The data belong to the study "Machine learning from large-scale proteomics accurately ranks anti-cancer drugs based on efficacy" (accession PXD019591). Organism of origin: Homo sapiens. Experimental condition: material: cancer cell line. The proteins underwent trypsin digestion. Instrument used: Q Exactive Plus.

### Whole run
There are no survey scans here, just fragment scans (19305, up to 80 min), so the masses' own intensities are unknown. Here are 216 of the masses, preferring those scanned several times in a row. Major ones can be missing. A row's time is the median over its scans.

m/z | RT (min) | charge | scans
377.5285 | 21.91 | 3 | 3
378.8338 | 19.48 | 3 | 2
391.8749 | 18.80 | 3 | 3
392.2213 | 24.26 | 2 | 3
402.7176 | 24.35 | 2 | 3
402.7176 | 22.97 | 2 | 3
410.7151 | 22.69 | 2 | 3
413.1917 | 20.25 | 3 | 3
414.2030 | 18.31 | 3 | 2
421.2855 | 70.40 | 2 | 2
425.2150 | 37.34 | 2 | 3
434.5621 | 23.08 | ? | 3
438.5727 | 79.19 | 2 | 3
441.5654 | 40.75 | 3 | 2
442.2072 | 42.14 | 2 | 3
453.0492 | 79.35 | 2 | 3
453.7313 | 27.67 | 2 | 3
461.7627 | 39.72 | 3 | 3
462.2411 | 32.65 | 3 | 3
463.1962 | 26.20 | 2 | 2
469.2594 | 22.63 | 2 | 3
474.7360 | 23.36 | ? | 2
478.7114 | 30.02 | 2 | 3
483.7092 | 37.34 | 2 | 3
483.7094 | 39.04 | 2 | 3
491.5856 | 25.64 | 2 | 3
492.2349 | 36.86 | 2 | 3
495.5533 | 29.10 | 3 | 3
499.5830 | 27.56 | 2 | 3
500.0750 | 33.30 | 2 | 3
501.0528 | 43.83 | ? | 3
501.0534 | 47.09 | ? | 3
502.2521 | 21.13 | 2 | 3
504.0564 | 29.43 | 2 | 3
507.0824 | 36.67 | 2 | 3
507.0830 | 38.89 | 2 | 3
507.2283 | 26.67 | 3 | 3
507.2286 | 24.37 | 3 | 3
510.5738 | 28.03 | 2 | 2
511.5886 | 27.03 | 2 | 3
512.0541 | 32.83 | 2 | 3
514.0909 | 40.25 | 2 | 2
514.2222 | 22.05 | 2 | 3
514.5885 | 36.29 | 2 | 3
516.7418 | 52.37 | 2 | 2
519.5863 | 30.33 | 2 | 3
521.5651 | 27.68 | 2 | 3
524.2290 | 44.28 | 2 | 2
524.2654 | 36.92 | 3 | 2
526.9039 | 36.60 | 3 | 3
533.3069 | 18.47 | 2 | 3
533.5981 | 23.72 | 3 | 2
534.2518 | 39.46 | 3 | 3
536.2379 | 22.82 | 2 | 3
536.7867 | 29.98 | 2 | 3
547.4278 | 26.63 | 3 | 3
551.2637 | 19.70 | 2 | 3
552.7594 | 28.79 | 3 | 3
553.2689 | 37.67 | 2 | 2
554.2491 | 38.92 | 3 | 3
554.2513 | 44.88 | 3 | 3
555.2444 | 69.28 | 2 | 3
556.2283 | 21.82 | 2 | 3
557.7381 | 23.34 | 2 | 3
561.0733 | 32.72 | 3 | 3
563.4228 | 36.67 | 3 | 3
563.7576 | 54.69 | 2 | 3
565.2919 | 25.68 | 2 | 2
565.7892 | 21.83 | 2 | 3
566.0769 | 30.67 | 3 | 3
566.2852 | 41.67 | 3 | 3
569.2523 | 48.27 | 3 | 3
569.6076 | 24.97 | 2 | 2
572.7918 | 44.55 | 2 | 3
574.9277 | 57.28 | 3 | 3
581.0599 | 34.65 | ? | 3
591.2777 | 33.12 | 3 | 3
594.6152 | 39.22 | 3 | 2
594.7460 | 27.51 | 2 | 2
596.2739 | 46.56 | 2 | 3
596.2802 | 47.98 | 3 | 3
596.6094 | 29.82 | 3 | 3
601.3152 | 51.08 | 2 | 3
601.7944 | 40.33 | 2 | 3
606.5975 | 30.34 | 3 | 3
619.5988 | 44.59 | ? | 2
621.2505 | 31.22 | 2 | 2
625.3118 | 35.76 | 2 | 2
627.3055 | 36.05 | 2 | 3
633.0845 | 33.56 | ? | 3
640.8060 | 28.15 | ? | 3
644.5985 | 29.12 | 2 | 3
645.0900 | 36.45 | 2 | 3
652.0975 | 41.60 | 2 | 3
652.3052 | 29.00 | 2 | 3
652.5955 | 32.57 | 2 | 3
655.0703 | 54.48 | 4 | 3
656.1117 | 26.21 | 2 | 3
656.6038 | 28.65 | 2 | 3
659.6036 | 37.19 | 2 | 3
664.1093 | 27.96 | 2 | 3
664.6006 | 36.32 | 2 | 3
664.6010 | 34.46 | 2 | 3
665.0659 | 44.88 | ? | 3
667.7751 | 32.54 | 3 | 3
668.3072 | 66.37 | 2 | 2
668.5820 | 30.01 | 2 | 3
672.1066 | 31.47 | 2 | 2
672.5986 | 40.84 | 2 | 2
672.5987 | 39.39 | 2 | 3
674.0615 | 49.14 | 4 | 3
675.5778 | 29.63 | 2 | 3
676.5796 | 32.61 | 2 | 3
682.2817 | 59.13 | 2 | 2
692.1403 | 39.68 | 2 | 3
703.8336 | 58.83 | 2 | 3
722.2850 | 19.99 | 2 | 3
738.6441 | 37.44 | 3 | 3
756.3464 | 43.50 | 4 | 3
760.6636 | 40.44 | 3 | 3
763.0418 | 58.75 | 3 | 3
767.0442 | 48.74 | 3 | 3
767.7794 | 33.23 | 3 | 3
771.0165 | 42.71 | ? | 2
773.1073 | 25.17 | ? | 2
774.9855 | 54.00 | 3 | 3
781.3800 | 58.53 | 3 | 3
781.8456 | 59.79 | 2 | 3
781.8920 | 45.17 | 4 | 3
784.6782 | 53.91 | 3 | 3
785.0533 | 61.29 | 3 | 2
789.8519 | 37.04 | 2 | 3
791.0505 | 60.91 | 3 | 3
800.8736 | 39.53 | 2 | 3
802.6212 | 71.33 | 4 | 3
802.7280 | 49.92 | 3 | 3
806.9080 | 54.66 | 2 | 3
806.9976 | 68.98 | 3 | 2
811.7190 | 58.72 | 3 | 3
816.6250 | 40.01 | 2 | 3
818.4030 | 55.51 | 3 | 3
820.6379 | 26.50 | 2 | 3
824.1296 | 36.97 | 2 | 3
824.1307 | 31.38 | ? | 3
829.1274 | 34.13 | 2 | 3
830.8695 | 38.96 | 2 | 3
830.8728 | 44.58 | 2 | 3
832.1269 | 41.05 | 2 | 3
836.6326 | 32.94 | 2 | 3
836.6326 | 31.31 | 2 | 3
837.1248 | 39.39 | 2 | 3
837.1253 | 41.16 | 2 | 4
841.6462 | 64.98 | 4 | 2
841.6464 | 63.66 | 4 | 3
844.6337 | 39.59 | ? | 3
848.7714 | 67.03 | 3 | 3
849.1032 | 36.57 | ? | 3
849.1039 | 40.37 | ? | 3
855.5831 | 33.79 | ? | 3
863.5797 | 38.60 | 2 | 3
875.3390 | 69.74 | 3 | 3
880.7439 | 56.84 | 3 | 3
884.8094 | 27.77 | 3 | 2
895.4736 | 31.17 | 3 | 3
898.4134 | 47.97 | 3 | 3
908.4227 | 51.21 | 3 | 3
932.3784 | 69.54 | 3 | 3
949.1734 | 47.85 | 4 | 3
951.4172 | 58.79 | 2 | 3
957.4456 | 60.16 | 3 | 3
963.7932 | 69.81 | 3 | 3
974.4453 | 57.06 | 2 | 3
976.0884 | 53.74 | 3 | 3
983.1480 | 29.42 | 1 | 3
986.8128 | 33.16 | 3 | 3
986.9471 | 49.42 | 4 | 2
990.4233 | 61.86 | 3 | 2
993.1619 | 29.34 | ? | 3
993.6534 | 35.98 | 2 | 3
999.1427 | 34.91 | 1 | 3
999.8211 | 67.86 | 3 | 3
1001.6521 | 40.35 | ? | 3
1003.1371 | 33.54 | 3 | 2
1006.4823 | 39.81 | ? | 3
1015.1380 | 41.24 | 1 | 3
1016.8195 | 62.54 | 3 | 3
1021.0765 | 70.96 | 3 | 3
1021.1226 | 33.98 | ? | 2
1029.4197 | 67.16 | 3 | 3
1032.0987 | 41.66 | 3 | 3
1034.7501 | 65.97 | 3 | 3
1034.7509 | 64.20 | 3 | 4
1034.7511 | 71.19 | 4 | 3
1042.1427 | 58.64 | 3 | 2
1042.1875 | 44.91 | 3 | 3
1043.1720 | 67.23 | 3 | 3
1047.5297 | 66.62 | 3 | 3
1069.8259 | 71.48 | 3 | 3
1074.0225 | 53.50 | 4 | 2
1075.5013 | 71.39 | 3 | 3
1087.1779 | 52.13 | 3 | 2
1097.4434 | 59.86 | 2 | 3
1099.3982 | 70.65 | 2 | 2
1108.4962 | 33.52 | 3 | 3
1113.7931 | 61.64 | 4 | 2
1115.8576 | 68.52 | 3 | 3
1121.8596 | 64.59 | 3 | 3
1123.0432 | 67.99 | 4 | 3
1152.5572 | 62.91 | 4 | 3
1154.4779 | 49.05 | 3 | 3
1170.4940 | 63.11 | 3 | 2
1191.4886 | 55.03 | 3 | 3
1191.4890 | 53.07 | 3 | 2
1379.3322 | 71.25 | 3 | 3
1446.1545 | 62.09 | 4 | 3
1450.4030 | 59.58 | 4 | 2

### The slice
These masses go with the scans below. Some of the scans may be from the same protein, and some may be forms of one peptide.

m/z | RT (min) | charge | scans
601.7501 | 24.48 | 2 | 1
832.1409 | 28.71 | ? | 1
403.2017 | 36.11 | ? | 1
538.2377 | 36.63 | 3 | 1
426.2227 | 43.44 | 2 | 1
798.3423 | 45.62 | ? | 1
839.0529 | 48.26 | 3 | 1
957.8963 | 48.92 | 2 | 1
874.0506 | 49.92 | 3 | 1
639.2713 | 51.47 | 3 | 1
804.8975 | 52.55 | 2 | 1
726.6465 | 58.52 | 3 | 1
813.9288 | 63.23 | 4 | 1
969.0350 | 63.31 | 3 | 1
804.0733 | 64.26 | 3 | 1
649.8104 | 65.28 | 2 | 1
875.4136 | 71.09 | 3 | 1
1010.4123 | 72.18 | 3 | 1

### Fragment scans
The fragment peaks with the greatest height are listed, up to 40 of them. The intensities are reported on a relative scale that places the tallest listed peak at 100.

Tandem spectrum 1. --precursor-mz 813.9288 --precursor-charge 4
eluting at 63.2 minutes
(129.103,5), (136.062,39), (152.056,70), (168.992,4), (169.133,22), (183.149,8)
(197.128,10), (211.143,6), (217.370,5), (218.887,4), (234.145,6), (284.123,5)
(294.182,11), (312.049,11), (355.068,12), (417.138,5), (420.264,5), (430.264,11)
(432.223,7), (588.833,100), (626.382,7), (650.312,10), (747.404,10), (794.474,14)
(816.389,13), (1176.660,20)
Call: PADTPPAPS(+79.97)PPPTPAPVPVPLPPSTPAPVPVSK - 65%; else PADTPPAPSPPPT(+79.97)PAPVPVPLPPSTPAPVPVSK - 15%; else PADT(+79.97)PPAPSPPPTPAPVPVPLPPSTPAPVPVSK - 10%
Too few site-determining ions to place the modification firmly.
Assignments under the best match:
y1-H2O: 129.10
internal PV-CO: 169.13
internal PL-CO: 183.15
internal PV: 197.13
internal PL: 211.14
y2: 234.15
b3: 284.12
internal PVP: 294.18
y4: 430.26
y12++: 588.83
y6: 626.38
b7: 650.31
y8: 794.47
b9-H3PO4: 816.39
y12: 1176.66

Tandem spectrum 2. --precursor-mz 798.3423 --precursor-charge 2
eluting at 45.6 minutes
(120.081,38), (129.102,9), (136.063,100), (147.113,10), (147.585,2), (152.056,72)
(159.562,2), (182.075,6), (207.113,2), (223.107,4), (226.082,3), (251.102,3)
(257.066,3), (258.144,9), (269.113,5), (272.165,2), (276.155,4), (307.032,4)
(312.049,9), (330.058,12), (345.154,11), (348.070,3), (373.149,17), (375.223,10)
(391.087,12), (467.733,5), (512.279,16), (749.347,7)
Call: (-17.03)-QNFSSQS(+79.97)LEHVEK - 45%; else (-17.03)-QNFSS(+79.97)QSLEHVEK - 30%; else (-17.03)-QNFS(+79.97)SQSLEHVEK - 20%
Too few site-determining ions to place the modification firmly.
Assignments under the best match:
immonium F: 120.08
y1-H2O: 129.10
y1: 147.11
b2: 226.08
y2-H2O: 258.14
y2: 276.16
a3: 345.15
b3: 373.15
y3: 375.22
y4: 512.28
precursor-H3PO4++: 749.35

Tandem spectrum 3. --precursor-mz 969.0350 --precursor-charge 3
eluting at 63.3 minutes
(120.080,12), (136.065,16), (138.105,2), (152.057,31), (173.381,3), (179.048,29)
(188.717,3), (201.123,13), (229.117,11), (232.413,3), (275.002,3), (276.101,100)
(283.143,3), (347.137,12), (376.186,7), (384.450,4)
Call: DIFYYEDDSEGEDIEKES(+79.97)EGQAPC(+57.02) - 25%; else DIFYYEDDS(+79.97)EGEDIEKESEGQAPC(+57.02) - 20%; else DIFYY(+79.97)EDDSEGEDIEKESEGQAPC(+57.02) - 10%; else DIFY(+79.97)YEDDSEGEDIEKESEGQAPC(+57.02) - 10%
Too few site-determining ions to place the modification firmly.
Assignments under the best match:
immonium F: 120.08
y1: 179.05
a2: 201.12
b2: 229.12
y2: 276.10
y3: 347.14
b3: 376.19

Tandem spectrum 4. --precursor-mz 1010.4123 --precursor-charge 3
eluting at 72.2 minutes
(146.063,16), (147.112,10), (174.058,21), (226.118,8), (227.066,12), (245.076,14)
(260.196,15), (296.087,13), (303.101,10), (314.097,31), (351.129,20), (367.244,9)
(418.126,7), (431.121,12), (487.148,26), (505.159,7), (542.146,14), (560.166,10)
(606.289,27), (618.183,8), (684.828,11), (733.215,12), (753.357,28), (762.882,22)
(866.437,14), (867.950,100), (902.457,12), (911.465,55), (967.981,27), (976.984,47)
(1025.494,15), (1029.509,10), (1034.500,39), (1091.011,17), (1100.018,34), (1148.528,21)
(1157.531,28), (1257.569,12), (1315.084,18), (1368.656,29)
Call: (+42.01)-MEDS(+79.97)MDMDMSPLRPQNYLFGC(+57.02)ELK - 70%; else (+42.01)-MEDSMDMDMS(+79.97)PLRPQNYLFGC(+57.02)ELK - 30%
Too few site-determining ions to place the modification firmly.
Assignments under the best match:
a1: 146.06
y1: 147.11
b1: 174.06
internal PQ: 226.12
internal ED-H2O: 227.07
internal ED: 245.08
y2: 260.20
b2: 303.10
internal PLR: 367.24
b3: 418.13
b4-H3PO4: 487.15
y5: 606.29
b5-H3PO4: 618.18
y11++: 684.83
b6-H3PO4: 733.22
y6: 753.36
y12++: 762.88
y7: 866.44
y14++: 867.95
y15-H2O++: 902.46
y15++: 911.47
y16-H2O++: 967.98
y16++: 976.98
y17-H2O++: 1025.49
y8: 1029.51
y17++: 1034.50
y18-H2O++: 1091.01
y18++: 1100.02
y19-H2O++: 1148.53
y19++: 1157.53
y21-H3PO4++: 1257.57
y22-H3PO4++: 1315.08
y11: 1368.66

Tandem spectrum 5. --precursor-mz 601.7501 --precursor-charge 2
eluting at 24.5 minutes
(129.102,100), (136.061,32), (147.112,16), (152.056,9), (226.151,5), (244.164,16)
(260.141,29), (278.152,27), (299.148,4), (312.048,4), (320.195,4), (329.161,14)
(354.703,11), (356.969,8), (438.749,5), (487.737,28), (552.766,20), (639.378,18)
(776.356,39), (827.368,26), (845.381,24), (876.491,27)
Call: KMS(+79.97)PTGNEMK - 90%
Assignments:
y1-H2O: 129.10
y1: 147.11
b2: 260.14
y2: 278.15
b3-H3PO4: 329.16
precursor-H3PO4++: 552.77
y7: 776.36
b8-H3PO4: 827.37
y8-H3PO4: 845.38

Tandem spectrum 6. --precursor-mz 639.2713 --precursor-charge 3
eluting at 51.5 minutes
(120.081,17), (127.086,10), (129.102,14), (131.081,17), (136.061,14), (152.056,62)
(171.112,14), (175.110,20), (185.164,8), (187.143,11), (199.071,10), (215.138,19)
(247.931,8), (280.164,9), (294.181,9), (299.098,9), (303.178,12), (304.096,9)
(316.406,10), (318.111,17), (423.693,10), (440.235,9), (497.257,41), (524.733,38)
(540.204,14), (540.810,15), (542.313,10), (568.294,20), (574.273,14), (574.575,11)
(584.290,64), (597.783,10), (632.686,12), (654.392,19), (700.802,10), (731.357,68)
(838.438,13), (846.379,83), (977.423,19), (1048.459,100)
Call: S(+79.97)ASDNTLVAMDFSGHAGR - 45%; else SAS(+79.97)DNTLVAMDFSGHAGR - 35%; else SASDNT(+79.97)LVAMDFSGHAGR - 15%
Too few site-determining ions to place the modification firmly.
Assignments under the best match:
immonium F: 120.08
internal VA: 171.11
internal TL-CO: 187.14
internal TL: 215.14
y3: 303.18
internal AMD: 318.11
y8++: 423.69
y4: 440.24
y5: 497.26
y10++: 524.73
y11++: 574.27
y6: 584.29
y7: 731.36
y8: 846.38
y9: 977.42
y10: 1048.46

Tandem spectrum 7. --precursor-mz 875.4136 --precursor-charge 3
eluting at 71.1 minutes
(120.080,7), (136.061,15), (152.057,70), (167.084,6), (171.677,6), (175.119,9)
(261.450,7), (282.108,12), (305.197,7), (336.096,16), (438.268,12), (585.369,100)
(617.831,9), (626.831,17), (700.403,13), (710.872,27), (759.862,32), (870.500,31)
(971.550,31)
Call: FLQTEDSWVPAS(+79.97)PDTGLDPLTVR - 90%
Assignments:
immonium F: 120.08
y1: 175.12
internal PAS(+79.97): 336.10
y5: 585.37
y12-H3PO4++: 626.83
y6: 700.40
y14-H3PO4++: 710.87
y14++: 759.86
y8: 870.50
y9: 971.55

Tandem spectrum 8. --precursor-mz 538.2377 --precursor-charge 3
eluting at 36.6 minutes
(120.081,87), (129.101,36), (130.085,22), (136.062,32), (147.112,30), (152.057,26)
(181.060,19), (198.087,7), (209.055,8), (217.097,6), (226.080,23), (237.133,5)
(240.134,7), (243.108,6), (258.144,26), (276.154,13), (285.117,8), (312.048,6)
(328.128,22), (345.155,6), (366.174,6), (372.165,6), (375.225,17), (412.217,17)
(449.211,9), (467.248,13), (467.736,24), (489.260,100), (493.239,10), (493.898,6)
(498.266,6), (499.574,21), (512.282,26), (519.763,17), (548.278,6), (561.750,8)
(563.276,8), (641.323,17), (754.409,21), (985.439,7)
Call: QNFSSQS(+79.97)LEHVEK - 85%; else QNFSS(+79.97)QSLEHVEK - 10%
Too few site-determining ions to place the modification firmly.
Assignments under the best match:
immonium F: 120.08
y1-H2O: 129.10
y1-NH3: 130.09
y1: 147.11
b2-NH3: 226.08
internal HV: 237.13
b2: 243.11
y2-H2O: 258.14
y2: 276.15
internal EHV: 366.17
b3-H2O: 372.17
y3: 375.23
y7-H3PO4++: 412.22
y4: 512.28
y9-H3PO4++: 519.76
y10-H3PO4++: 563.28
y5: 641.32
y6: 754.41

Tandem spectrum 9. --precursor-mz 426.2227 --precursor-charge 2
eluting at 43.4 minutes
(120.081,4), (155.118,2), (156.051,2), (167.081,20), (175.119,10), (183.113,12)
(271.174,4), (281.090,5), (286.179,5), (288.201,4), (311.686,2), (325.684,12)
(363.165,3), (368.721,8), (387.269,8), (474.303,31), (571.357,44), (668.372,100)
Call: IS(+79.97)PSVLR - 99%
Assignments:
y1: 175.12
b2-H3PO4: 183.11
y2-NH3: 271.17
b2: 281.09
y5++: 286.18
y2: 288.20
y3: 387.27
y4: 474.30
y5: 571.36

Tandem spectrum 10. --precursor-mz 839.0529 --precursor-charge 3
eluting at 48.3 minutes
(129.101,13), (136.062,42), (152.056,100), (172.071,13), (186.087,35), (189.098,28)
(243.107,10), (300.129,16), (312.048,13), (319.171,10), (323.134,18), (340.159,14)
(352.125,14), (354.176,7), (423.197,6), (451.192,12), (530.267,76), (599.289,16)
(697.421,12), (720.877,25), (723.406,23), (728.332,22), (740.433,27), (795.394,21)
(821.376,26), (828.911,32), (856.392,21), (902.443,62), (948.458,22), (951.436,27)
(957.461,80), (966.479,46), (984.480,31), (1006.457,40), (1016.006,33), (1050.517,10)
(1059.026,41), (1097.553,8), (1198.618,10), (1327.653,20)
Call: GGGQSVQFTDIETLKQES(+79.97)PNGSR - 99%
Assignments:
b3: 172.07
internal GQ: 186.09
internal GGQ: 243.11
b4: 300.13
y3: 319.17
y5: 530.27
y6-H3PO4: 599.29
y13-H3PO4++: 720.88
y7-H3PO4: 728.33
y15-H3PO4++: 828.91
y8-H3PO4: 856.39
y16-H3PO4++: 902.44
y16++: 951.44
y17-H3PO4++: 966.48
y9-H3PO4: 984.48
y17-H2O++: 1006.46
y18-H3PO4++: 1016.01
y11-H3PO4: 1198.62
y12-H3PO4: 1327.65

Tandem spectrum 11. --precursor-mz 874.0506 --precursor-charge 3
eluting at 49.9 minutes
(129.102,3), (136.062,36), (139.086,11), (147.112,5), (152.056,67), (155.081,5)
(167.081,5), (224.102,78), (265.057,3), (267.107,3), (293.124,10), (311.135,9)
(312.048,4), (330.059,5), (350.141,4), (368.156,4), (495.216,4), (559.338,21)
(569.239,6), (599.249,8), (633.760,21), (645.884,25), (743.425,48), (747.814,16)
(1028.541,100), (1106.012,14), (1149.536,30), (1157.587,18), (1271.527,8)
Call: S(+79.97)PGSGSQSSGWHEVEPGMPSPTTLK - 80%
Assignments:
y1-H2O: 129.10
y1: 147.11
internal PG: 155.08
b2-H3PO4: 167.08
b3-H3PO4: 224.10
b2: 265.06
internal HE: 267.11
b4-H3PO4: 311.14
b5-H3PO4: 368.16
internal HEVE: 495.22
y5: 559.34
b12-H3PO4++: 569.24
b13-H3PO4++: 633.76
y7: 743.43
b15-H3PO4++: 747.81
y10: 1028.54
y11: 1157.59

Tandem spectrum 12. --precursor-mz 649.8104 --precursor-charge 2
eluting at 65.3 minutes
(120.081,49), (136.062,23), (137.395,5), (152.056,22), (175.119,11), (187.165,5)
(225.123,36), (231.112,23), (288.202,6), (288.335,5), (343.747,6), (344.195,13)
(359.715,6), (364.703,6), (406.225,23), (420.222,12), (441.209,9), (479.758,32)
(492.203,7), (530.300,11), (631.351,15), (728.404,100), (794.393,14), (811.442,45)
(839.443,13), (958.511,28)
Call: (+42.01)-SIFT(+79.97)PTNQIR - 99%
Assignments:
immonium F: 120.08
y1: 175.12
b2-H2O: 225.12
y2: 288.20
y6++: 364.70
y7-H3PO4++: 406.23
internal PTNQ: 441.21
y8-H3PO4++: 479.76
y4: 530.30
y5: 631.35
y6: 728.40
y7-H3PO4: 811.44
y8-H3PO4: 958.51

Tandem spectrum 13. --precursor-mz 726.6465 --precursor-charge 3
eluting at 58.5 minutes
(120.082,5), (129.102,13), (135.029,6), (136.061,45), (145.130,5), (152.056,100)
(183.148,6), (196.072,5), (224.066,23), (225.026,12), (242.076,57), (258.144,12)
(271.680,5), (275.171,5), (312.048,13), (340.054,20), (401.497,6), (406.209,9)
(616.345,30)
Call: S(+79.97)GDLGDMEPLKGTT(+79.97)PLMQK - 70%; else S(+79.97)GDLGDMEPLKGT(+79.97)TPLMQK - 20%
Too few site-determining ions to place the modification firmly.
Assignments under the best match:
y1-H2O: 129.10
b2: 225.03
b3-H3PO4: 242.08
y2-NH3: 258.14
y2: 275.17
b3: 340.05
y3: 406.21
y5: 616.35

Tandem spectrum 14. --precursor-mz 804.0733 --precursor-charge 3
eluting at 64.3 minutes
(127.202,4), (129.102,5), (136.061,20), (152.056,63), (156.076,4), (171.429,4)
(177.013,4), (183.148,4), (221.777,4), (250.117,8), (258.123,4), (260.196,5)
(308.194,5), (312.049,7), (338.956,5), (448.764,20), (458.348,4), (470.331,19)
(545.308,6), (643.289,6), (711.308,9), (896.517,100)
Call: WASEPGT(+79.97)PPLPTSLPSQNPILK - 25%; else WASEPGTPPLPTS(+79.97)LPSQNPILK - 15%; else WASEPGTPPLPT(+79.97)SLPSQNPILK - 10%; else WAS(+79.97)EPGTPPLPTSLPSQNPILK - 10%
Too few site-determining ions to place the modification firmly.
Assignments under the best match:
y1-H2O: 129.10
b2: 258.12
y2: 260.20
internal PPL: 308.19
y8++: 448.76
y4: 470.33
b7-H3PO4: 711.31
y8: 896.52

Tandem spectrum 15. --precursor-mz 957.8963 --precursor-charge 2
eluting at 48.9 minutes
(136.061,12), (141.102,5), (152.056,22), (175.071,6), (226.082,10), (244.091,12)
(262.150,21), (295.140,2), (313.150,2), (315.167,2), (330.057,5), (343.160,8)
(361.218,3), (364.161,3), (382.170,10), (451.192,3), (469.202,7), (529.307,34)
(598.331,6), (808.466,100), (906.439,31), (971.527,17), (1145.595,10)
Call: SSS(+79.97)VGSSSSYPIS(+79.97)PAVSR - 50%; else SSSVGSS(+79.97)SSYPIS(+79.97)PAVSR - 20%; else SSSVGS(+79.97)SSSYPIS(+79.97)PAVSR - 20%
Too few site-determining ions to place the modification firmly.
Assignments under the best match:
b2: 175.07
b3-H3PO4: 244.09
y2: 262.15
b4-H3PO4: 343.16
y3: 361.22
y5: 529.31
y6-H3PO4: 598.33
y8-H3PO4: 808.47
y8: 906.44
y9-H3PO4: 971.53
y11-H3PO4: 1145.60

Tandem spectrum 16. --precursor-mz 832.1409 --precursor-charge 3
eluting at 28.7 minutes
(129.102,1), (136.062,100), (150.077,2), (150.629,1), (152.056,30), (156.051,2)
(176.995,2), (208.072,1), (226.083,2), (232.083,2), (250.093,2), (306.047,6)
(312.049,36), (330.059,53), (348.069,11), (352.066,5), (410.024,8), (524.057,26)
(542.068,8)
Call: unassigned

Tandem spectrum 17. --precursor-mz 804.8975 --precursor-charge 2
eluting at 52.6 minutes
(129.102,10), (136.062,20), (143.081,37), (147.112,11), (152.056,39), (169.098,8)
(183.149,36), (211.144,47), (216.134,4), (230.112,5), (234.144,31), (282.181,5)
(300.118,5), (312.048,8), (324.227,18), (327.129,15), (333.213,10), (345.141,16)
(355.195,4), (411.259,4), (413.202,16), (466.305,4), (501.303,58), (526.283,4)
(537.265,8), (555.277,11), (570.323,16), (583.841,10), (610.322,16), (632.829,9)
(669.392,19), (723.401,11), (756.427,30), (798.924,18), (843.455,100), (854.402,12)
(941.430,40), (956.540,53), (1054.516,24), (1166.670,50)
Call: AASDPLLSSVS(+79.97)PAVSK - 99%
Assignments:
y1-H2O: 129.10
b2: 143.08
y1: 147.11
internal PA: 169.10
internal PL-CO: 183.15
internal PL: 211.14
y2-H2O: 216.13
b3: 230.11
y2: 234.14
internal SDP: 300.12
internal PLL: 324.23
b4-H2O: 327.13
y3: 333.21
b4: 345.14
internal PAVS: 355.20
internal PLLS: 411.26
internal SDPL: 413.20
y5: 501.30
b6-H2O: 537.27
b6: 555.28
y6-H3PO4: 570.32
y12-H3PO4++: 583.84
y12++: 632.83
y7-H3PO4: 669.39
y8-H3PO4: 756.43
y9-H3PO4: 843.46
y8: 854.40
y9: 941.43
y10-H3PO4: 956.54
y10: 1054.52
y12-H3PO4: 1166.67

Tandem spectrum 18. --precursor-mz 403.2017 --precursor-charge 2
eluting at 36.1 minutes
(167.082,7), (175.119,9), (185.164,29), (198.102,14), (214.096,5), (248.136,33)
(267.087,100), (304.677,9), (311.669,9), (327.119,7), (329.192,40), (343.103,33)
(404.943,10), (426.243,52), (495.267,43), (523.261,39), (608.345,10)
Call: VLS(+79.97)PPGR - 99%
Assignments:
y1: 175.12
a2: 185.16
y5-H3PO4++: 248.14
y6-H3PO4++: 304.68
y3: 329.19
y4: 426.24
y5-H3PO4: 495.27
y6-H3PO4: 608.35

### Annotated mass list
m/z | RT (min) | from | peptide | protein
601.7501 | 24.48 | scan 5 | KMS(+79.97)PTGNEMK | SCEL
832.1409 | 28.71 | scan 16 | unknown | -
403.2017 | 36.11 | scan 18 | VLS(+79.97)PPGR | TXNRD3
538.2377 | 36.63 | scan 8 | QNFSSQS(+79.97)LEHVEK (site uncertain) | ERCC6L
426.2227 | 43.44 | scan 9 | IS(+79.97)PSVLR | SARG
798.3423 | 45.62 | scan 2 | (-17.03)-QNFSSQS(+79.97)LEHVEK (site uncertain) | ERCC6L
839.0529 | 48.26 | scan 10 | GGGQSVQFTDIETLKQES(+79.97)PNGSR | KIF23
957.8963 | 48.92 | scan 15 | SSS(+79.97)VGSSSSYPIS(+79.97)PAVSR (site uncertain) | PLEC
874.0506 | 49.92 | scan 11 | S(+79.97)PGSGSQSSGWHEVEPGMPSPTTLK (uncertain) | NFIA, if the peptide is right
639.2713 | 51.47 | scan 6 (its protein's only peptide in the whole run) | S(+79.97)ASDNTLVAMDFSGHAGR (site uncertain) | GRB7 (rests on one peptide)
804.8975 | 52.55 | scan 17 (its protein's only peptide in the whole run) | AASDPLLSSVS(+79.97)PAVSK | TFE3 (rests on one peptide)
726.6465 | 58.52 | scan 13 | S(+79.97)GDLGDMEPLKGTT(+79.97)PLMQK (site uncertain) | a variant or close relative of CTNND1
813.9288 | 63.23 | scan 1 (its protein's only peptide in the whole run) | PADTPPAPS(+79.97)PPPTPAPVPVPLPPSTPAPVPVSK (site uncertain) | EPS8 (rests on one peptide)
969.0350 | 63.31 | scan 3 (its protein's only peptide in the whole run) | DIFYYEDDSEGEDIEKES(+79.97)EGQAPC(+57.02) (only a guess) | TTF1, if the peptide is right (rests on one peptide)
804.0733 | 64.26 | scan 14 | WASEPGT(+79.97)PPLPTSLPSQNPILK (only a guess) | SRRT, if the peptide is right
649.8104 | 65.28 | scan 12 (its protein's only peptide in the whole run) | (+42.01)-SIFT(+79.97)PTNQIR | SBDS (rests on one peptide)
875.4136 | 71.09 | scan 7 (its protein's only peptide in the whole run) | FLQTEDSWVPAS(+79.97)PDTGLDPLTVR | RPP25L (rests on one peptide)
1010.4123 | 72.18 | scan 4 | (+42.01)-MEDS(+79.97)MDMDMSPLRPQNYLFGC(+57.02)ELK (site uncertain) | NPM1